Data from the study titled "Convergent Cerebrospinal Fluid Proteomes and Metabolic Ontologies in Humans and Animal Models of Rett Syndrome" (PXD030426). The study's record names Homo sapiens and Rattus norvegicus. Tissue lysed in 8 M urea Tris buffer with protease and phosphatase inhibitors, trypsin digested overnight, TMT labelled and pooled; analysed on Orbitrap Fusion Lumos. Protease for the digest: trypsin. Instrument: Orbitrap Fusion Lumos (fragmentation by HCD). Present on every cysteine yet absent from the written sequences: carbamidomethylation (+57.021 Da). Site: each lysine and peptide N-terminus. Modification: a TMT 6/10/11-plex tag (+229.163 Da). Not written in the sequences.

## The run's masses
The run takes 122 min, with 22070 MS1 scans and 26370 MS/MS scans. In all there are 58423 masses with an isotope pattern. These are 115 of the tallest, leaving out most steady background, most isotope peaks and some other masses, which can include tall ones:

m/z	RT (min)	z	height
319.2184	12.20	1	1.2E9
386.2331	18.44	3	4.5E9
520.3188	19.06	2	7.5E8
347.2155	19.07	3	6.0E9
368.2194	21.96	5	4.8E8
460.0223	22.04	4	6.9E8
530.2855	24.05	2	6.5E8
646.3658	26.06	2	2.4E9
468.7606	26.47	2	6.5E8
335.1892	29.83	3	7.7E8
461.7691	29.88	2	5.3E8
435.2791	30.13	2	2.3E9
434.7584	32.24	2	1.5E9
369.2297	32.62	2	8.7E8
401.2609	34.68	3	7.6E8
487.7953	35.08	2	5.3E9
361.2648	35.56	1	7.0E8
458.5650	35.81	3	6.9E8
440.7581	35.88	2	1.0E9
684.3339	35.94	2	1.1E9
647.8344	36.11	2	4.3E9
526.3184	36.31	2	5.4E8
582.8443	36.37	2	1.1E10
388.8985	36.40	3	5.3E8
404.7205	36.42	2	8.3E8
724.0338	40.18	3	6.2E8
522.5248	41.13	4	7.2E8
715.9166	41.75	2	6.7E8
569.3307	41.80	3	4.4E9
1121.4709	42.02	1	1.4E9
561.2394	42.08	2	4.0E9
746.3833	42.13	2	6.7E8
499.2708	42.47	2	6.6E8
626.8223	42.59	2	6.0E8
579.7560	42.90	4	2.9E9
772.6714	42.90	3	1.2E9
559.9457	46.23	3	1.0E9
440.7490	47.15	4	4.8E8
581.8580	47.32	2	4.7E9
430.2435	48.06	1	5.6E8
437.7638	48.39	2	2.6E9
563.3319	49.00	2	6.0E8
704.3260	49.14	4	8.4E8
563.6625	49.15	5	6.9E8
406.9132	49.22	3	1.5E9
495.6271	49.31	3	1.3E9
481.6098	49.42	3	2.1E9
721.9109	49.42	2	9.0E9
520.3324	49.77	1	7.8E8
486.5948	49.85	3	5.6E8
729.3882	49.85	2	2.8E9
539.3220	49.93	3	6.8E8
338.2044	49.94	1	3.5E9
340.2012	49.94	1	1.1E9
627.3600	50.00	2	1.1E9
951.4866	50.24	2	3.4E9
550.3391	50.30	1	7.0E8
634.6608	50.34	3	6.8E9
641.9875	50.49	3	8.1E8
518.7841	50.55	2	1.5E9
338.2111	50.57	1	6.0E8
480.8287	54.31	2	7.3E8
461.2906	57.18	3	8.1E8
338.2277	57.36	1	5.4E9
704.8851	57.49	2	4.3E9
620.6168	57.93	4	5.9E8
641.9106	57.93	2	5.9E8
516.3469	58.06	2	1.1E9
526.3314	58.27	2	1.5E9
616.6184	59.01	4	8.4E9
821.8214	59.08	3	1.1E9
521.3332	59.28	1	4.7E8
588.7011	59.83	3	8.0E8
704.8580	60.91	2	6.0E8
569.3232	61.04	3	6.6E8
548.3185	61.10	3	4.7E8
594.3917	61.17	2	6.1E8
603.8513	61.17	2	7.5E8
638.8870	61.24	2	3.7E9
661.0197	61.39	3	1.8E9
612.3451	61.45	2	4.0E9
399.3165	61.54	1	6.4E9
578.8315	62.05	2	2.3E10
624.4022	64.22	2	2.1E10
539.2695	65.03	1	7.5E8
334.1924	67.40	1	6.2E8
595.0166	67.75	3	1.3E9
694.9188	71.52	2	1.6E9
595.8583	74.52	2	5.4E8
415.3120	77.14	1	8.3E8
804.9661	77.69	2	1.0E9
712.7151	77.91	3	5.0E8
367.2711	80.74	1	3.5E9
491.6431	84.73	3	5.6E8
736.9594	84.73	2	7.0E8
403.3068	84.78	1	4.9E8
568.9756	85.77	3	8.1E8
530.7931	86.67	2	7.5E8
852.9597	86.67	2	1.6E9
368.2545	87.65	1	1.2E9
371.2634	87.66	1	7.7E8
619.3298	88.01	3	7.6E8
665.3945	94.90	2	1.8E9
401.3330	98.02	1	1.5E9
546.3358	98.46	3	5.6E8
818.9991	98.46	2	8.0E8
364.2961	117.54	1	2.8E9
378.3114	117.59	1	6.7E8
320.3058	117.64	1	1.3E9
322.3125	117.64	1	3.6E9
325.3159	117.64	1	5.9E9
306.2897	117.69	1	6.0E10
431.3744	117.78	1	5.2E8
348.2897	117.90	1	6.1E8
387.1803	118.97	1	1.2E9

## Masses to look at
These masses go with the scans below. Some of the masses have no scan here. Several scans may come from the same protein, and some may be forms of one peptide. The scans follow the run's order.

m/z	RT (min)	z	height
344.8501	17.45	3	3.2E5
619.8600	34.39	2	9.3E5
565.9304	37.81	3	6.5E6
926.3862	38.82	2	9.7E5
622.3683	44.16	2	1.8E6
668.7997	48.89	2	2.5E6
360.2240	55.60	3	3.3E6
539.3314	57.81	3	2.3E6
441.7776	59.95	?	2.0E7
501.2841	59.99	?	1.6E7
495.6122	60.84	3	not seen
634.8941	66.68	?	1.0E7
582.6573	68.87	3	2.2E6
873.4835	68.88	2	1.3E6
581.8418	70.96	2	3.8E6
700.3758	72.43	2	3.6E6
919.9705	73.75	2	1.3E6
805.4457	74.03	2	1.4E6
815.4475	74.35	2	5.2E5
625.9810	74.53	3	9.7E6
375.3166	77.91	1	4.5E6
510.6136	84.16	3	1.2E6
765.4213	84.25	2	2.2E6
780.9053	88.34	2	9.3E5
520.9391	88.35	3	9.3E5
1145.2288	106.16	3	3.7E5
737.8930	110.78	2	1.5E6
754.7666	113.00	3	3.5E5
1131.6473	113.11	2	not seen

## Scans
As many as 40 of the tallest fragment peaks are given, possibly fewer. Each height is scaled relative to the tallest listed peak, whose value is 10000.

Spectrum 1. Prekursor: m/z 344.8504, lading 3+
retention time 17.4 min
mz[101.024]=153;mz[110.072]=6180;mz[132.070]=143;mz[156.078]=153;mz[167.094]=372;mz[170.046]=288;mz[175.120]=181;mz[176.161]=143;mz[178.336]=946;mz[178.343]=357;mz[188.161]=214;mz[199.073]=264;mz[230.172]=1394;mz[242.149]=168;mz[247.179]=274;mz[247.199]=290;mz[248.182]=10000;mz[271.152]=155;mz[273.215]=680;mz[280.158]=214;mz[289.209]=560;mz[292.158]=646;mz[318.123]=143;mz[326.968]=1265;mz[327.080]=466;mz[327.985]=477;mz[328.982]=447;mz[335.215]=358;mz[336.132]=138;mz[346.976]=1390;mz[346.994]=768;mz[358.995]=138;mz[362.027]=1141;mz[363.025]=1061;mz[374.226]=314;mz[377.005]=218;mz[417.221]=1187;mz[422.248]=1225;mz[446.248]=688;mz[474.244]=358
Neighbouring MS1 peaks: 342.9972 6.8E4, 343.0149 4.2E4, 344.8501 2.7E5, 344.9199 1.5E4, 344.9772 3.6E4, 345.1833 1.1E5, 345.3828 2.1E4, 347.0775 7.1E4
Putative peptide: no peptide assigned

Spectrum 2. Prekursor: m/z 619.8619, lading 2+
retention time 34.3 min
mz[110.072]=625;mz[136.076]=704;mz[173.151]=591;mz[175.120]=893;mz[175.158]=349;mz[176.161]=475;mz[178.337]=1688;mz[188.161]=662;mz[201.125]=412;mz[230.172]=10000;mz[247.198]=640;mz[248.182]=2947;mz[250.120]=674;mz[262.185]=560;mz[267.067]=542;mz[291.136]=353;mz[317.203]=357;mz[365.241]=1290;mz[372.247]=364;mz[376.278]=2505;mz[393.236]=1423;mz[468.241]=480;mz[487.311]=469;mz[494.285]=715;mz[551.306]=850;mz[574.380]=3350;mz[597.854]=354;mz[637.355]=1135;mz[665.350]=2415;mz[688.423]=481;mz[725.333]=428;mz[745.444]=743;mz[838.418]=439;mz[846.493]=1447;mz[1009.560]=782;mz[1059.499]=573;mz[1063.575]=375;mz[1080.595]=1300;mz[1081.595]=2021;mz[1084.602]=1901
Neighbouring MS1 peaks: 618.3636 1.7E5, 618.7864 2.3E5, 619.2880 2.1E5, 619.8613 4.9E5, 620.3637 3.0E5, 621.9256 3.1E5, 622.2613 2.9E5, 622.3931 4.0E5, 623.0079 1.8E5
Putative peptide: YTGNPTK, 99%
Explained peaks:
376.278  y1+
574.380  y3+
688.423  y4+
745.444  y5+
846.493  y6+
393.236  b1+
494.285  b2+
551.306  b3+
665.350  b4+
365.241  a1+
637.355  a4+
136.076  immonium Y
230.172  intact tag

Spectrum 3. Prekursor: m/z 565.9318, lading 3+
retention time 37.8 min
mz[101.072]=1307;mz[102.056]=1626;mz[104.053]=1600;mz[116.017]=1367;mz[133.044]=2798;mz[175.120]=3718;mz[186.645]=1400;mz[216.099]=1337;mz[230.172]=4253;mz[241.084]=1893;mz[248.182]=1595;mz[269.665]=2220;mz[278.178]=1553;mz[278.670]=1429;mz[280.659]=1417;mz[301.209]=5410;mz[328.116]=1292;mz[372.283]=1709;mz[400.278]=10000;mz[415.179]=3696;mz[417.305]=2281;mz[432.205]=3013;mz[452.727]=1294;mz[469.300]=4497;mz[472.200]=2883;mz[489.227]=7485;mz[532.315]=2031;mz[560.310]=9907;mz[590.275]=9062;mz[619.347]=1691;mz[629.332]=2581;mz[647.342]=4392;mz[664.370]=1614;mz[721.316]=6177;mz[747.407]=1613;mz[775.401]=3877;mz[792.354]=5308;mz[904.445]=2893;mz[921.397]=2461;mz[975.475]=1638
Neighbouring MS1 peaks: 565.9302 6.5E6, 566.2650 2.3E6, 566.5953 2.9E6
Putative peptide: AVCSQEAMTGPCR, 99%
Explained peaks:
175.120  y1+
432.205  y3+
489.227  y4+
590.275  y5+
721.316  y6+
792.354  y7+
921.397  y8+
301.209  b1+
400.278  b2+
560.310  b3+
647.342  b4+
775.401  b5+
904.445  b6+
975.475  b7+
415.179  y3-NH3+
472.200  y4-NH3+
629.332  b4-H2O+
372.283  a2+
532.315  a3+
619.347  a4+
747.407  a5+
216.099  SQ internal
101.072  immonium Q
102.056  immonium E
104.053  immonium M
133.044  immonium C(cam)
230.172  intact tag

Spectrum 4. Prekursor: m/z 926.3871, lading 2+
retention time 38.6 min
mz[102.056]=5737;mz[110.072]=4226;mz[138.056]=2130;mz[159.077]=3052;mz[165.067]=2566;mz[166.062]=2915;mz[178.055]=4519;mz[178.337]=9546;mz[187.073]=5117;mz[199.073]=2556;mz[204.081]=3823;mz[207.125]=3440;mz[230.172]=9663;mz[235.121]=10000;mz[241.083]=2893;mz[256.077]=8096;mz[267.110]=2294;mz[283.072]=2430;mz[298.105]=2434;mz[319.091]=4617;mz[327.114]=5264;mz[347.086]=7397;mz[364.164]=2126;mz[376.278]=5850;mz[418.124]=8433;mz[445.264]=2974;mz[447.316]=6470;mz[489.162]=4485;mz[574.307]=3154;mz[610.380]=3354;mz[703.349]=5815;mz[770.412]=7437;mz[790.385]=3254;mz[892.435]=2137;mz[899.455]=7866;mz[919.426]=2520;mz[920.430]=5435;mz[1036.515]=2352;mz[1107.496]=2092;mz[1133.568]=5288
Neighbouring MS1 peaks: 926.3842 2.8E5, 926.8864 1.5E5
Putative peptide: not identified

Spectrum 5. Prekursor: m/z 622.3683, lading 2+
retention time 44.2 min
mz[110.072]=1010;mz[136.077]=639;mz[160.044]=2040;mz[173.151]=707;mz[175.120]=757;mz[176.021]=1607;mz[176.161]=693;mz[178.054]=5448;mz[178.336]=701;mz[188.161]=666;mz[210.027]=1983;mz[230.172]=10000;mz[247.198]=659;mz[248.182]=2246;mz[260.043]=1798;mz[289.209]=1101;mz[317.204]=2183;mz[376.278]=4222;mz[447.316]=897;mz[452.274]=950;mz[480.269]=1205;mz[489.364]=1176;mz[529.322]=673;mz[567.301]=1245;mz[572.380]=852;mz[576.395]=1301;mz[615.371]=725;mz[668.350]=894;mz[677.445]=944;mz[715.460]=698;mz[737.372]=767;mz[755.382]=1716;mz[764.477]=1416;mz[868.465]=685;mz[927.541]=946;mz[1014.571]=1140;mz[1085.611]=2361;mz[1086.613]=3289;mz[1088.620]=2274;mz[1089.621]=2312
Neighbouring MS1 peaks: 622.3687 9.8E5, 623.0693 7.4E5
Putative peptide: SYSTSLK, 99%
Explained peaks:
376.278  y1+
489.364  y2+
576.395  y3+
677.445  y4+
764.477  y5+
927.541  y6+
317.204  b1+
480.269  b2+
567.301  b3+
668.350  b4+
755.382  b5+
868.465  b6+
737.372  b5-H2O+
289.209  a1+
452.274  a2+
136.077  immonium Y
230.172  intact tag

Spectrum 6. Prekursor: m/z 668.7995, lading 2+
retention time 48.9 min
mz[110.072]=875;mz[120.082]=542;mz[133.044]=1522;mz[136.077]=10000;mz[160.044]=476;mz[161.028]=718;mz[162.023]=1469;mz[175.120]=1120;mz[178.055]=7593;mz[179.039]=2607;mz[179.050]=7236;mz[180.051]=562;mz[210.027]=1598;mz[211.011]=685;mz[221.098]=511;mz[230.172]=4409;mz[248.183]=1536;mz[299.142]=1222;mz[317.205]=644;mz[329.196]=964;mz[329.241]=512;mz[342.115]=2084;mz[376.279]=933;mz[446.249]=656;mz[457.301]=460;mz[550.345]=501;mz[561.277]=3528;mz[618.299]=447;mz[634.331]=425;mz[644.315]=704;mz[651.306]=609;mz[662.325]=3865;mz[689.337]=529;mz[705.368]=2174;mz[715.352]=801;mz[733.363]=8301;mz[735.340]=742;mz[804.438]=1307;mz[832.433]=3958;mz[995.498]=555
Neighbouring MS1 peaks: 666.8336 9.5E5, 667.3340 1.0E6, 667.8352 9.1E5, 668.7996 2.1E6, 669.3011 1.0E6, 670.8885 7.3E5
Putative peptide: SEDTAVYYC, 99%
Explained peaks:
179.050  y1+
342.115  y2+
317.205  b1+
446.249  b2+
561.277  b3+
662.325  b4+
733.363  b5+
832.433  b6+
995.498  b7+
644.315  b4-H2O+
715.352  b5-H2O+
634.331  a4+
705.368  a5+
804.438  a6+
133.044  immonium C(cam)
136.077  immonium Y
230.172  intact tag

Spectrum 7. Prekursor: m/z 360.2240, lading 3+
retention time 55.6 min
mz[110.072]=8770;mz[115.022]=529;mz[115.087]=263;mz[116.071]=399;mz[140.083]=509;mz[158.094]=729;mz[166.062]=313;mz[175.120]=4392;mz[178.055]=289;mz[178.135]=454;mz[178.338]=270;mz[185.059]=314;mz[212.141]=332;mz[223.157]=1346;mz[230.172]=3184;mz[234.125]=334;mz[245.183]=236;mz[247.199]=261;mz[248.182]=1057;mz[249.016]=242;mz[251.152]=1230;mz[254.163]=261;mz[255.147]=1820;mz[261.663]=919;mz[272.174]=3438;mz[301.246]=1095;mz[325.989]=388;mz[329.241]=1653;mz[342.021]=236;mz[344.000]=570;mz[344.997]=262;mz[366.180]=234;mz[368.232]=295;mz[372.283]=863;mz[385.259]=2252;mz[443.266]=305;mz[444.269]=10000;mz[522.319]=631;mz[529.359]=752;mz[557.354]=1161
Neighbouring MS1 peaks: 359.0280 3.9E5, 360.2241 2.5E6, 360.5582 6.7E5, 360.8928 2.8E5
Putative peptide: VDLHLPR, 99%
Explained peaks:
175.120  y1+
272.174  y2+
385.259  y3+
522.319  y4+
261.663  y4++
329.241  b1+
444.269  b2+
557.354  b3+
158.094  y1-NH3+
254.163  y2-H2O+
255.147  y2-NH3+
368.232  y3-NH3+
301.246  a1+
529.359  a3+
223.157  LH-CO internal
251.152  LH internal
366.180  DLH internal
110.072  immonium H
230.172  intact tag

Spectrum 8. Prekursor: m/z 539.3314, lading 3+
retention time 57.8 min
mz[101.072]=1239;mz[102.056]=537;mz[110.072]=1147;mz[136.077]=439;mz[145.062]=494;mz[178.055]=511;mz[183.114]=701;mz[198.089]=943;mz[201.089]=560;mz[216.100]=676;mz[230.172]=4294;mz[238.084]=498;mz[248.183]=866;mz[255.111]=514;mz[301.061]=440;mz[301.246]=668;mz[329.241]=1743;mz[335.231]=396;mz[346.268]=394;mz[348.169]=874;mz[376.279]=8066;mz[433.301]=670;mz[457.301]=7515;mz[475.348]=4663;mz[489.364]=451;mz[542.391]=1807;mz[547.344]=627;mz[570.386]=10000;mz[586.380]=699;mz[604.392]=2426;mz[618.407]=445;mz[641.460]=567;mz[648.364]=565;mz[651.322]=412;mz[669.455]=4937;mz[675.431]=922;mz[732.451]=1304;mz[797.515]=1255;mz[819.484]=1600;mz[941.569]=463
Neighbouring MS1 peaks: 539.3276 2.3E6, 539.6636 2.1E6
Putative peptide: VQLVQSGAEVK, 99%
Explained peaks:
376.279  y1+
475.348  y2+
604.392  y3+
675.431  y4+
732.451  y5+
819.484  y6+
329.241  b1+
457.301  b2+
570.386  b3+
669.455  b4+
797.515  b5+
941.569  b7+
586.380  y3-H2O+
301.246  a1+
542.391  a3+
641.460  a4+
145.062  SG internal
198.089  QS-H2O internal
201.089  AE internal
216.100  QS internal
101.072  immonium Q
102.056  immonium E
230.172  intact tag

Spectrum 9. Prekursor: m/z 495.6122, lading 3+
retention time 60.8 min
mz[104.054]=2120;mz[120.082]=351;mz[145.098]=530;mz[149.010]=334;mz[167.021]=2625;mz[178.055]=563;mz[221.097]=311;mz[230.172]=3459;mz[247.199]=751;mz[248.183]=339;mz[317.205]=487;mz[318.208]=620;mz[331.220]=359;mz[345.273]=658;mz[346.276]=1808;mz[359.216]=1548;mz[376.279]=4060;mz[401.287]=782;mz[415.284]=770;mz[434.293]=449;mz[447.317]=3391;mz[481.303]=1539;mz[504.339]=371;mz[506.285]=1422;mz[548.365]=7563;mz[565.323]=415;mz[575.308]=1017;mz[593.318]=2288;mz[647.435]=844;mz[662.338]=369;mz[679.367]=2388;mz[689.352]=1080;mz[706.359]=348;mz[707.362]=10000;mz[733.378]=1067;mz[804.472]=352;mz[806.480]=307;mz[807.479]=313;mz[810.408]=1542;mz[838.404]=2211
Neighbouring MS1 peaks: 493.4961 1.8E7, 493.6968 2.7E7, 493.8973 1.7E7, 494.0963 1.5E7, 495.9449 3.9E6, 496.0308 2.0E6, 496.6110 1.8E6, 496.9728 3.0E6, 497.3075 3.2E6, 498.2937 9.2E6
Putative peptide: EFSNMVTAK, 99%
Explained peaks:
376.279  y1+
447.317  y2+
548.365  y3+
647.435  y4+
359.216  b1+
506.285  b2+
593.318  b3+
707.362  b4+
838.404  b5+
575.308  b3-H2O+
689.352  b4-H2O+
331.220  a1+
565.323  a3+
679.367  a4+
810.408  a5+
104.054  immonium M
120.082  immonium F
230.172  intact tag

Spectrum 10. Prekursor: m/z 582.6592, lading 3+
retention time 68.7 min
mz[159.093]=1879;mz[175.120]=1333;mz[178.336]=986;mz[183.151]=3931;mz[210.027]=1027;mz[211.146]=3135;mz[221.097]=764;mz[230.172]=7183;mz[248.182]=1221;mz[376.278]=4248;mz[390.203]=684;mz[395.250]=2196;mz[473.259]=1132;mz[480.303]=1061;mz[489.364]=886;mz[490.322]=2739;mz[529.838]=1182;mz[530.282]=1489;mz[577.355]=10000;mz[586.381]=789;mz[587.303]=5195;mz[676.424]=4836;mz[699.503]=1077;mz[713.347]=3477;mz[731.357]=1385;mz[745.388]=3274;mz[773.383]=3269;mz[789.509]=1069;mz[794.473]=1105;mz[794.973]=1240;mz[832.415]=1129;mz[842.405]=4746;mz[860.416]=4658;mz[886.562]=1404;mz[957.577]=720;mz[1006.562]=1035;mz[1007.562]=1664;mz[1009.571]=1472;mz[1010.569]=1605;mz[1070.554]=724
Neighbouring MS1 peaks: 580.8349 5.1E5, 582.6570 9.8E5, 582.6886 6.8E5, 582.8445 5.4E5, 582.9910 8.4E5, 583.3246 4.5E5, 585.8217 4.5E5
Putative peptide: DGAGGWSPLVSNK, 99%
Explained peaks:
376.278  y1+
490.322  y2+
577.355  y3+
676.424  y4+
789.509  y5+
886.562  y6+
473.259  b3+
530.282  b4+
587.303  b5+
773.383  b6+
860.416  b7+
1070.554  b9+
842.405  b7-H2O+
745.388  a6+
832.415  a7+
183.151  PL-CO internal
211.146  PL internal
159.093  immonium W
230.172  intact tag

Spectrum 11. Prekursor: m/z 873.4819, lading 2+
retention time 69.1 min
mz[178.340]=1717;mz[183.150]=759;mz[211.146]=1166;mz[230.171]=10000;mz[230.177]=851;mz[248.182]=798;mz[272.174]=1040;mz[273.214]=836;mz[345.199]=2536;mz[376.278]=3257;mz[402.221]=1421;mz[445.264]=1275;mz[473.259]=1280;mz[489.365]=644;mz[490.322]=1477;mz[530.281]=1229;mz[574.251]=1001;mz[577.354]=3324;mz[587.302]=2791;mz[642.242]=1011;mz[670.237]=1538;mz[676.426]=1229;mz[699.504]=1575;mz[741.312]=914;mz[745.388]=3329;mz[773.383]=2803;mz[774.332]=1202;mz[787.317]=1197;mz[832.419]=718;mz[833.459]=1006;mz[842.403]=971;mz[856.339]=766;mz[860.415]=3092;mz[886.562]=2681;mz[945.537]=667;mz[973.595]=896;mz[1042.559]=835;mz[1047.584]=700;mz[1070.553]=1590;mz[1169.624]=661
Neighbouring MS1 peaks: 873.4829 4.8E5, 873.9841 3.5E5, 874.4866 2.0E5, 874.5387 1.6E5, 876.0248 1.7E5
The same neutral mass as scan 10, in a different charge state and at about the same time. Recurring here: scan 10's b6+, b7+, b9+, y1+, y2+, y3+, y4+ and y6+.
Putative peptide: DGAGGWSPLVSNK, 99%
Explained peaks:
376.278  y1+
490.322  y2+
577.354  y3+
676.426  y4+
886.562  y6+
973.595  y7+
345.199  b1+
402.221  b2+
473.259  b3+
530.281  b4+
587.302  b5+
773.383  b6+
860.415  b7+
1070.553  b9+
1169.624  b10+
842.403  b7-H2O+
445.264  a3+
745.388  a6+
832.419  a7+
1042.559  a9+
183.150  PL-CO internal
211.146  PL internal
230.171  intact tag

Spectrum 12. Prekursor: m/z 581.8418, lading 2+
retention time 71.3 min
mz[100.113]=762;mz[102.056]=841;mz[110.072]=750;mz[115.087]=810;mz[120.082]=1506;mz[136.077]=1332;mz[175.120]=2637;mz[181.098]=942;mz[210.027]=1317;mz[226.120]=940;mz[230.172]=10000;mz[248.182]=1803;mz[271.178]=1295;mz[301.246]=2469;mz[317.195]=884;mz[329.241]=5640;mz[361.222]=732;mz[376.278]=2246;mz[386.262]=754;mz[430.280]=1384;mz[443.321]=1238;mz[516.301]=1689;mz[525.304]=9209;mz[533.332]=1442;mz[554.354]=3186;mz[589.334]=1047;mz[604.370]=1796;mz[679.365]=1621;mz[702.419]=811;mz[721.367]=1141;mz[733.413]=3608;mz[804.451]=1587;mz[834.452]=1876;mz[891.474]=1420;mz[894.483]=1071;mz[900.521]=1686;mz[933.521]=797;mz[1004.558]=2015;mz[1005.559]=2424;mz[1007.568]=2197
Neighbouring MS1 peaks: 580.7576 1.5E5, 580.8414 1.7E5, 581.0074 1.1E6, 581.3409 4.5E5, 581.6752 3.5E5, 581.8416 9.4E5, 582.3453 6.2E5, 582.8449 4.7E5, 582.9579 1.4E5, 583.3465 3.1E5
Putative peptide: VGFAEAARL, 99%
Explained peaks:
430.280  y4+
834.452  y8+
329.241  b1+
386.262  b2+
533.332  b3+
604.370  b4+
733.413  b5+
804.451  b6+
516.301  b8++
271.178  y2-NH3+
301.246  a1+
102.056  immonium E
120.082  immonium F
230.172  intact tag
Probably mixed in: VPQVSTPTLVEVSR/3 at m/z 581.01, with y1+ 175.120, y3+ 361.222, b3+ 554.354, y5+ 589.334, y6+ 702.419, y8+ 900.521

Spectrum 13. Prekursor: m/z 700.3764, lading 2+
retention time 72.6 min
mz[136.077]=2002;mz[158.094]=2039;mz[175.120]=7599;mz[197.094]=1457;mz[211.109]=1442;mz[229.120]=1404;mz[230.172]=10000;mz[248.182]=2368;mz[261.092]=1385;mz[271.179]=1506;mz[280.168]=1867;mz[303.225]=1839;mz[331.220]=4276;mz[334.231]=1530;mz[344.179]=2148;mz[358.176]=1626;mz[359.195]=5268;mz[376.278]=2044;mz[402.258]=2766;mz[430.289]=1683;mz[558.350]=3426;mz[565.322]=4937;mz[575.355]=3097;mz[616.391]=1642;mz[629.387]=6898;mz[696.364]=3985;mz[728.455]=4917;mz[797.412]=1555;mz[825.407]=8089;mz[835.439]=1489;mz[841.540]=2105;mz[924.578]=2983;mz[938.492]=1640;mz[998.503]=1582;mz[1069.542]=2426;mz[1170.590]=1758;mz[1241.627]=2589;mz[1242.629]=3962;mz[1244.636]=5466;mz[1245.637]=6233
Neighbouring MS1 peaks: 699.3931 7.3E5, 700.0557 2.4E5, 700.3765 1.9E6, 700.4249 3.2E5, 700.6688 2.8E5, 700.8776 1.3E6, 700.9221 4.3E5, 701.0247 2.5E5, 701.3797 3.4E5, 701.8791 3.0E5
Putative peptide: TAYMELSSLR, 99%
Explained peaks:
175.120  y1+
575.355  y5+
835.439  y7+
998.503  y8+
1069.542  y9+
331.220  b1+
402.258  b2+
565.322  b3+
696.364  b4+
825.407  b5+
938.492  b6+
158.094  y1-NH3+
271.179  y2-NH3+
303.225  a1+
797.412  a5+
136.077  immonium Y
230.172  intact tag

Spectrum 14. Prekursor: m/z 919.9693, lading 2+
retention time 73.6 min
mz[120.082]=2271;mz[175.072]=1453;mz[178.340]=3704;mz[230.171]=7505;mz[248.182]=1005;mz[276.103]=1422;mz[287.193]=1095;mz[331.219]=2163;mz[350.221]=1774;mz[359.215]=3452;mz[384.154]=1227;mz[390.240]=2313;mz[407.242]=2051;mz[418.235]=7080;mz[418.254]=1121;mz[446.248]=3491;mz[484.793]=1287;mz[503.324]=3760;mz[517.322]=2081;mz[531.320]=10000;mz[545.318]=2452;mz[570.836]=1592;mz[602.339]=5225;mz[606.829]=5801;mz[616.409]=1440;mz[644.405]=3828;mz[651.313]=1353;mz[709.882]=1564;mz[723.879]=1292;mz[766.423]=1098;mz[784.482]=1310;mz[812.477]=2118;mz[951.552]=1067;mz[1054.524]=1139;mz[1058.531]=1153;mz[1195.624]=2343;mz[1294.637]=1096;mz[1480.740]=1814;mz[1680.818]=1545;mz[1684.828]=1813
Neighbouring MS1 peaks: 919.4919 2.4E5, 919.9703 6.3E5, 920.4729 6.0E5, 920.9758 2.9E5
Putative peptide: ESVGPLREDFSLSSS, 99%
Explained peaks:
1294.637  y12+
1480.740  y14+
359.215  b1+
446.248  b2+
545.318  b3+
602.339  b4+
812.477  b6+
484.793  b7++
606.829  b9++
723.879  b11++
175.072  y2-H2O+
951.552  b7-NH3+
1195.624  b9-NH3+
331.219  a1+
418.254  a2+
517.322  a3+
784.482  a6+
120.082  immonium F
230.171  intact tag

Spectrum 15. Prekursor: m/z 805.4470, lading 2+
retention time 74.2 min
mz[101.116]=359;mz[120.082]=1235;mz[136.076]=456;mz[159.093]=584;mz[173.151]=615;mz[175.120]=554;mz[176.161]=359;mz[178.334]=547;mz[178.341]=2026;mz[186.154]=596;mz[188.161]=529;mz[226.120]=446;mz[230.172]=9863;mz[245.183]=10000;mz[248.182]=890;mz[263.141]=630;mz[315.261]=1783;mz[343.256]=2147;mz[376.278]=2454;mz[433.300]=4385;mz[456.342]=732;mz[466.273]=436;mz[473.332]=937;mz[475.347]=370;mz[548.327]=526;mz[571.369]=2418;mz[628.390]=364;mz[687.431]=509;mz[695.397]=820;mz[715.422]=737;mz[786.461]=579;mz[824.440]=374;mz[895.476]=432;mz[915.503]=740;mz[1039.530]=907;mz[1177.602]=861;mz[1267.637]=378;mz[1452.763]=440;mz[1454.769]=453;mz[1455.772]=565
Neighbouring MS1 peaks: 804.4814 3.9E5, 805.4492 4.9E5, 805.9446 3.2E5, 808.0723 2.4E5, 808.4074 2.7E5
Putative peptide: LLDGSAEFDGK, 99%
Explained peaks:
376.278  y1+
433.300  y2+
548.327  y3+
695.397  y4+
824.440  y5+
895.476  y6+
1039.530  y8+
1267.637  y10+
343.256  b1+
456.342  b2+
571.369  b3+
628.390  b4+
715.422  b5+
786.461  b6+
915.503  b7+
1177.602  b9+
315.261  a1+
687.431  a5+
120.082  immonium F
230.172  intact tag

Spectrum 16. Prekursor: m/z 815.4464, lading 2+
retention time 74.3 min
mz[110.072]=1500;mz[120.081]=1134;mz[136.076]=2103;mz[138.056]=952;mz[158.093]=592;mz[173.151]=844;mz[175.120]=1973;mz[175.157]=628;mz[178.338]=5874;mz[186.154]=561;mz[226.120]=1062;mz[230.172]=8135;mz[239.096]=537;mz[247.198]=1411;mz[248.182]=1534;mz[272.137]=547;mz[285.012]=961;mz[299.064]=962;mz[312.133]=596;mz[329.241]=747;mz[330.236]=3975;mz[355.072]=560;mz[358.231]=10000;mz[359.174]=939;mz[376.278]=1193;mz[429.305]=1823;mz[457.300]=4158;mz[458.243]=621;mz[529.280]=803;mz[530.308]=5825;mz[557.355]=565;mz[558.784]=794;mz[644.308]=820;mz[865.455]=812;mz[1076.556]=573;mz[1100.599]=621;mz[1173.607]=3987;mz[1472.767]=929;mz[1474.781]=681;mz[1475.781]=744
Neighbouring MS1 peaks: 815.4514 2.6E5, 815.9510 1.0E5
Putative peptide: QVPGFGVADALGNR, 90%
Explained peaks:
175.120  y1+
530.308  y5+
1076.556  y11+
1173.607  y12+
358.231  b1+
457.300  b2+
1100.599  b9+
158.093  y1-NH3+
272.137  y2-NH3+
330.236  a1+
429.305  a2+
359.174  PGFG internal
458.243  PGFGV internal
529.280  PGFGVA internal
120.081  immonium F
230.172  intact tag

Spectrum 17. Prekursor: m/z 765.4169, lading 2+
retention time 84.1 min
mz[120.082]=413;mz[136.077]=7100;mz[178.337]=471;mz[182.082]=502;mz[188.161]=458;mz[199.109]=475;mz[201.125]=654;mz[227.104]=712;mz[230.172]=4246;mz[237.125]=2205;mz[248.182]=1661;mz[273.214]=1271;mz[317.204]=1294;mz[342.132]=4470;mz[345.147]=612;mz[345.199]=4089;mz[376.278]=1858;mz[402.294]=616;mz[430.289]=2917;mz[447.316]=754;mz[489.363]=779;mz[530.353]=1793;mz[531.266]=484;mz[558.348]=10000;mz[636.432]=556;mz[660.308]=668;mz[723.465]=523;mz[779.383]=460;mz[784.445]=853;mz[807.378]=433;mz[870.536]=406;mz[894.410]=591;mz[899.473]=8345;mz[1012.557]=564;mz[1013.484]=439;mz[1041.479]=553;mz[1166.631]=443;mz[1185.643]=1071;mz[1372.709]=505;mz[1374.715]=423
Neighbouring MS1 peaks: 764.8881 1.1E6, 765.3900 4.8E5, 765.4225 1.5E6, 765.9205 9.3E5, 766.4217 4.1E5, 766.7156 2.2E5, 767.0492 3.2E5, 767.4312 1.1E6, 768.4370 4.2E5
Putative peptide: N(+0.98)GEEFSFLK, 99%
Explained peaks:
376.278  y1+
489.363  y2+
636.432  y3+
723.465  y4+
870.536  y5+
1185.643  y8+
345.199  b1+
531.266  b3+
660.308  b4+
807.378  b5+
894.410  b6+
1041.479  b7+
317.204  a1+
779.383  a5+
1013.484  a7+
120.082  immonium F
230.172  intact tag

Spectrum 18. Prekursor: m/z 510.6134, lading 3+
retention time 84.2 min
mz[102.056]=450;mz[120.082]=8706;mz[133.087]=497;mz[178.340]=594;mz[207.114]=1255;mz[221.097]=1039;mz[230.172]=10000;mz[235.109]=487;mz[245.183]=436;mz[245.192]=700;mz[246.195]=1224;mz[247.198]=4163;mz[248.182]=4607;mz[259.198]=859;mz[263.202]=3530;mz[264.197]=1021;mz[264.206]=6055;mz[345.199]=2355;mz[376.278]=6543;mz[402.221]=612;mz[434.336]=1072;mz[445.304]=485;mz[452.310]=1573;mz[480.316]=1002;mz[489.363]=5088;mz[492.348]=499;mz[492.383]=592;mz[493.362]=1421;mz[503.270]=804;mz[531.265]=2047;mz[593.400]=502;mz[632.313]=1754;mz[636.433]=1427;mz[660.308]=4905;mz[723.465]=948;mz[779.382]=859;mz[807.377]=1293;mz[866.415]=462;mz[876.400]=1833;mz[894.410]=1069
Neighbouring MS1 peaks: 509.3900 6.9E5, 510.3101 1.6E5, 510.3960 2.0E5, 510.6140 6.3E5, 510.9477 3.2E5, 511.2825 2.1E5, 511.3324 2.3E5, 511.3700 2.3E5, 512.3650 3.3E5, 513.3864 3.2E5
The same neutral mass as scan 17, at another charge and at about the same time. Recurring here: that scan's b3+, b4+, b5+, b6+, y1+, y2+, y3+ and y4+.
Putative peptide: N(+0.98)GEEFSFLK, 99%
Explained peaks:
376.278  y1+
489.363  y2+
245.183  y2++
636.433  y3+
723.465  y4+
345.199  b1+
402.221  b2+
531.265  b3+
660.308  b4+
807.377  b5+
894.410  b6+
876.400  b6-H2O+
503.270  a3+
632.313  a4+
779.382  a5+
866.415  a6+
207.114  FS-CO internal
235.109  FS internal
102.056  immonium E
120.082  immonium F
230.172  intact tag

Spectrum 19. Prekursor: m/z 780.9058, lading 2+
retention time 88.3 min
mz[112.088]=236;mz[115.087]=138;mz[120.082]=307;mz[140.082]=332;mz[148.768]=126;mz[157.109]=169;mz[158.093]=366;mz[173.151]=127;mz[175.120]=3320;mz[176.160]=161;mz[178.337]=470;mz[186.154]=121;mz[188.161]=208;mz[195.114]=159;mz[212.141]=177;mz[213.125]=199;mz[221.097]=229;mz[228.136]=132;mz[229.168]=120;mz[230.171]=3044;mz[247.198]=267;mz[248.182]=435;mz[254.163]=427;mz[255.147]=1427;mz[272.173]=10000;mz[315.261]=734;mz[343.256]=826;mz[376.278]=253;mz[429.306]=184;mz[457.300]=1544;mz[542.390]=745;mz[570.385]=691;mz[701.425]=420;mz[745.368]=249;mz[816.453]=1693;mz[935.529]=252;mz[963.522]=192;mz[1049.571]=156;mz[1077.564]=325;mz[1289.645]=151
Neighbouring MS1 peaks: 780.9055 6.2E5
Putative peptide: INLMDFNPDPR, 99%
Explained peaks:
175.120  y1+
272.173  y2+
745.368  y6+
343.256  b1+
457.300  b2+
570.385  b3+
701.425  b4+
816.453  b5+
963.522  b6+
1077.564  b7+
1289.645  b9+
157.109  y1-H2O+
158.093  y1-NH3+
254.163  y2-H2O+
255.147  y2-NH3+
315.261  a1+
429.306  a2+
542.390  a3+
935.529  a6+
1049.571  a7+
228.136  NL internal
112.088  immonium R-NH3
120.082  immonium F
230.171  intact tag

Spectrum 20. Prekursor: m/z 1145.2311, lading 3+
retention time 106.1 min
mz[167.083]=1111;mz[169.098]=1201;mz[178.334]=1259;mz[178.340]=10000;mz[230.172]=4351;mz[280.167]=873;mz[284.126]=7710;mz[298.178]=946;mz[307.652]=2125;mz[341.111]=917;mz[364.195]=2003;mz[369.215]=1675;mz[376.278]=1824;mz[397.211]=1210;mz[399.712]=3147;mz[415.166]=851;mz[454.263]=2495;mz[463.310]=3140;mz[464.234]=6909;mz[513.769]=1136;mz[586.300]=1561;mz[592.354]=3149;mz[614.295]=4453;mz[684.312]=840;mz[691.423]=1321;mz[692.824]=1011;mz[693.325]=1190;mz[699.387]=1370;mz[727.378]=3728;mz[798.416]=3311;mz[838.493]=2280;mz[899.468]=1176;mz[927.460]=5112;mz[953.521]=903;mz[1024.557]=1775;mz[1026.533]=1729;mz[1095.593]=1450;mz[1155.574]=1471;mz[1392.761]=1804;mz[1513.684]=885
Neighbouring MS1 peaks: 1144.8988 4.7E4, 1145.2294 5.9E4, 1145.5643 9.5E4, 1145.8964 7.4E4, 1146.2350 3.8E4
Putative peptide: none found
Some peaks fit a peptide that may have been co-isolated: SHCIAEVENDEMPADLPSLAADFVESK/3 at m/z 1144.89, with y1+ 376.278, b2+ 454.263, y2+ 463.310, y3+ 592.354, b3+ 614.295, y4+ 691.423, b4+ 727.378, b5+ 798.416, b6+ 927.460, y7+ 1024.557, y8+ 1095.593, b8+ 1155.574, y11+ 1392.761, b11+ 1513.684

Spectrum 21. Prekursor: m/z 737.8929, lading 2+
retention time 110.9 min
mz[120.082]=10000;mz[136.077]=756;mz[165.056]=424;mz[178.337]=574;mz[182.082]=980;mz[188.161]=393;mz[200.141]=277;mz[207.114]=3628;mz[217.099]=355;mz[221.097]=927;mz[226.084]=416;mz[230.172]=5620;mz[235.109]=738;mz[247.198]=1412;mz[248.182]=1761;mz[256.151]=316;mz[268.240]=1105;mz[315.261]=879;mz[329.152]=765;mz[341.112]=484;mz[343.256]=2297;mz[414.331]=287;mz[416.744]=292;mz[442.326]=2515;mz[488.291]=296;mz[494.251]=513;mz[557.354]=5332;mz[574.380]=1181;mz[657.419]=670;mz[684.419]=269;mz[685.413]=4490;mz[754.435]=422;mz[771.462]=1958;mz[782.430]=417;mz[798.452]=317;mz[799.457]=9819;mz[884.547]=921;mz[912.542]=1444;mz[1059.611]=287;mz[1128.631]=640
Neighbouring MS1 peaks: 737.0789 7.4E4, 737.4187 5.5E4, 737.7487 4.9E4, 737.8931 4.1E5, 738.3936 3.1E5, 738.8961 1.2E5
Putative peptide: LVDQNIFSFY, 99%
Explained peaks:
182.082  y1+
329.152  y2+
343.256  b1+
442.326  b2+
557.354  b3+
685.413  b4+
799.457  b5+
912.542  b6+
1059.611  b7+
782.430  b5-NH3+
1128.631  b8-H2O+
315.261  a1+
414.331  a2+
657.419  a4+
771.462  a5+
884.547  a6+
207.114  FS-CO internal
217.099  FS-H2O internal
235.109  FS internal
120.082  immonium F
136.077  immonium Y
230.172  intact tag

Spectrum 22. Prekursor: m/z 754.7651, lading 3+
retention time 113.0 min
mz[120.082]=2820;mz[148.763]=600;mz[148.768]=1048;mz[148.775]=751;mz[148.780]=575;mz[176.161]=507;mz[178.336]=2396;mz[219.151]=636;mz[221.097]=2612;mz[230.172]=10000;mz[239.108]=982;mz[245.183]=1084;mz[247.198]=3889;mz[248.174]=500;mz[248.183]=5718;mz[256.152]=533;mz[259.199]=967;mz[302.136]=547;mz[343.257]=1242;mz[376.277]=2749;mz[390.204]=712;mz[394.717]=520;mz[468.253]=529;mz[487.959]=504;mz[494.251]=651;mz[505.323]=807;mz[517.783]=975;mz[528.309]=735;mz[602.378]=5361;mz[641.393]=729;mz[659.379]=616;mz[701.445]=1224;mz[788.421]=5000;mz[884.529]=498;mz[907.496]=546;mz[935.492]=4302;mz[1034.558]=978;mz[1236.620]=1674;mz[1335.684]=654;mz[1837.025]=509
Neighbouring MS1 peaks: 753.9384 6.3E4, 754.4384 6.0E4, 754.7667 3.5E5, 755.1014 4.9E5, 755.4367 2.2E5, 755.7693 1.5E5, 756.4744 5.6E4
Putative peptide: CLVGEFVSDVLLVPEK, 99%
Explained peaks:
376.277  y1+
505.323  y2+
602.378  y3+
701.445  y4+
390.204  b1+
659.379  b4+
788.421  b5+
935.492  b6+
1034.558  b7+
1236.620  b9+
1335.684  b10+
907.496  a6+
302.136  VSD internal
120.082  immonium F
230.172  intact tag

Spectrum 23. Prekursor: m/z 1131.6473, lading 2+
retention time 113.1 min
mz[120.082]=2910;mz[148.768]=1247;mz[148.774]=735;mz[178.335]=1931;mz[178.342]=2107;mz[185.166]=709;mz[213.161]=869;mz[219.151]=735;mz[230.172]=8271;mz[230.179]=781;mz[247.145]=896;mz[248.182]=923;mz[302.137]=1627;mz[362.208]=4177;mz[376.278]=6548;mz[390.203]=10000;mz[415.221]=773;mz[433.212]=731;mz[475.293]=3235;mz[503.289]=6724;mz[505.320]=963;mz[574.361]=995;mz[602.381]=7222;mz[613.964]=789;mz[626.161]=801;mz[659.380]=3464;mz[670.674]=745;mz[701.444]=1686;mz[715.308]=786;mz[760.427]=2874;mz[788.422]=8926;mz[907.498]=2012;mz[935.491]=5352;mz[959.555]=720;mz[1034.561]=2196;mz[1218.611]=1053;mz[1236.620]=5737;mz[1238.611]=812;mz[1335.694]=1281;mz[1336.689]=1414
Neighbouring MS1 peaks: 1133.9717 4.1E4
Same neutral mass as scan 22, at another charge and at about the same time. The peaks in common include that scan's b6+, b7+, b9+, b10+, y1+, y2+, y3+ and y4+.
Putative peptide: CLVGEFVSDVLLVPEK, 99%
Explained peaks:
376.278  y1+
505.320  y2+
602.381  y3+
701.444  y4+
390.203  b1+
503.289  b2+
659.380  b4+
788.422  b5+
935.491  b6+
1034.561  b7+
1236.620  b9+
1335.694  b10+
1218.611  b9-H2O+
362.208  a1+
475.293  a2+
574.361  a3+
760.427  a5+
907.498  a6+
185.166  LV-CO internal
213.161  LV internal
219.151  FV-CO internal
247.145  FV internal
302.137  VSD internal
415.221  SDVL internal
433.212  VGEF internal
120.082  immonium F
230.172  intact tag
1336.689  b10+ 13C

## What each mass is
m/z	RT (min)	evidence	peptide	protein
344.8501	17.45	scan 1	unlabelled	-
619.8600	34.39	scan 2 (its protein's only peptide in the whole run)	YTGNPTK	PCYOX1 (rests on one peptide)
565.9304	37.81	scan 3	AVCSQEAMTGPCR	APLP2
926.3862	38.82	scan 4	unlabelled	-
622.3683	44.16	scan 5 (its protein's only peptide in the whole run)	SYSTSLK	IGHV2-26 (rests on one peptide)
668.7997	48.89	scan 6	SEDTAVYYC	IGHV1-69D (or a close relative)
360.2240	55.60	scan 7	VDLHLPR	SERPINB3 (or a close relative)
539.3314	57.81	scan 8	VQLVQSGAEVK	IGHV1-69D (or a close relative)
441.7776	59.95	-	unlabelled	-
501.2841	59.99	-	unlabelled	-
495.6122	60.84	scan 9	EFSNMVTAK	SERPINI1
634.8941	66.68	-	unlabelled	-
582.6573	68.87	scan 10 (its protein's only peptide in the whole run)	DGAGGWSPLVSNK	CNTNAP4 (rests on one peptide)
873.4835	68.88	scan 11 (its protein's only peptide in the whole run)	DGAGGWSPLVSNK	CNTNAP4 (rests on one peptide)
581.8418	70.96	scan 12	VGFAEAARL	CTSD
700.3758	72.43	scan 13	TAYMELSSLR	IGHV1-69D (or a close relative)
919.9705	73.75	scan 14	ESVGPLREDFSLSSS	APLP2
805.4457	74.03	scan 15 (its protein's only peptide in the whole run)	LLDGSAEFDGK	IGSF21 (rests on one peptide)
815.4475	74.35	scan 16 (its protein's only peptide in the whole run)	QVPGFGVADALGNR	DMKN (rests on one peptide)
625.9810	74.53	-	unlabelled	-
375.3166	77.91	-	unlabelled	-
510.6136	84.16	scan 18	N(+0.98)GEEFSFLK	SERPINI1
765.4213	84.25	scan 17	N(+0.98)GEEFSFLK	SERPINI1
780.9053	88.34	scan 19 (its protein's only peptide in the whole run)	INLMDFNPDPR	SLC5A5 (rests on one peptide)
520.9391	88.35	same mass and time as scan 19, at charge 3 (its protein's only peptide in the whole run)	INLMDFNPDPR	SLC5A5 (rests on one peptide)
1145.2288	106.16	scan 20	unlabelled	-
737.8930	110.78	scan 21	LVDQNIFSFY	CTSD
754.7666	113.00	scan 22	CLVGEFVSDVLLVPEK	APLP2
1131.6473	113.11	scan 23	CLVGEFVSDVLLVPEK	APLP2

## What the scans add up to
- Scans 3, 14, 22 and 23: 3 peptides of Amyloid beta precursor like protein 2 (APLP2, Q06481, Homo sapiens). These scans cover residues 133-148, 308-320 and 679-693 of its 763 residues.
- Scans 6, 8 and 13: 3 peptides of Immunoglobulin heavy variable 1-69D (IGHV1-69D, A0A0B4J2H0, Homo sapiens). These scans cover residues 21-31 and 97-115 of its 117 residues. Each could also come from a close relative.
- Scans 9, 17 and 18: 2 peptides of Neuroserpin (SERPINI1, Q99574, Homo sapiens). These scans cover residues 83-100 of its 410 residues.
- Scans 12 and 21: 2 peptides of Cathepsin D (CTSD, P07339, Homo sapiens). These scans cover residues 223-232 and 404-412 of its 412 residues.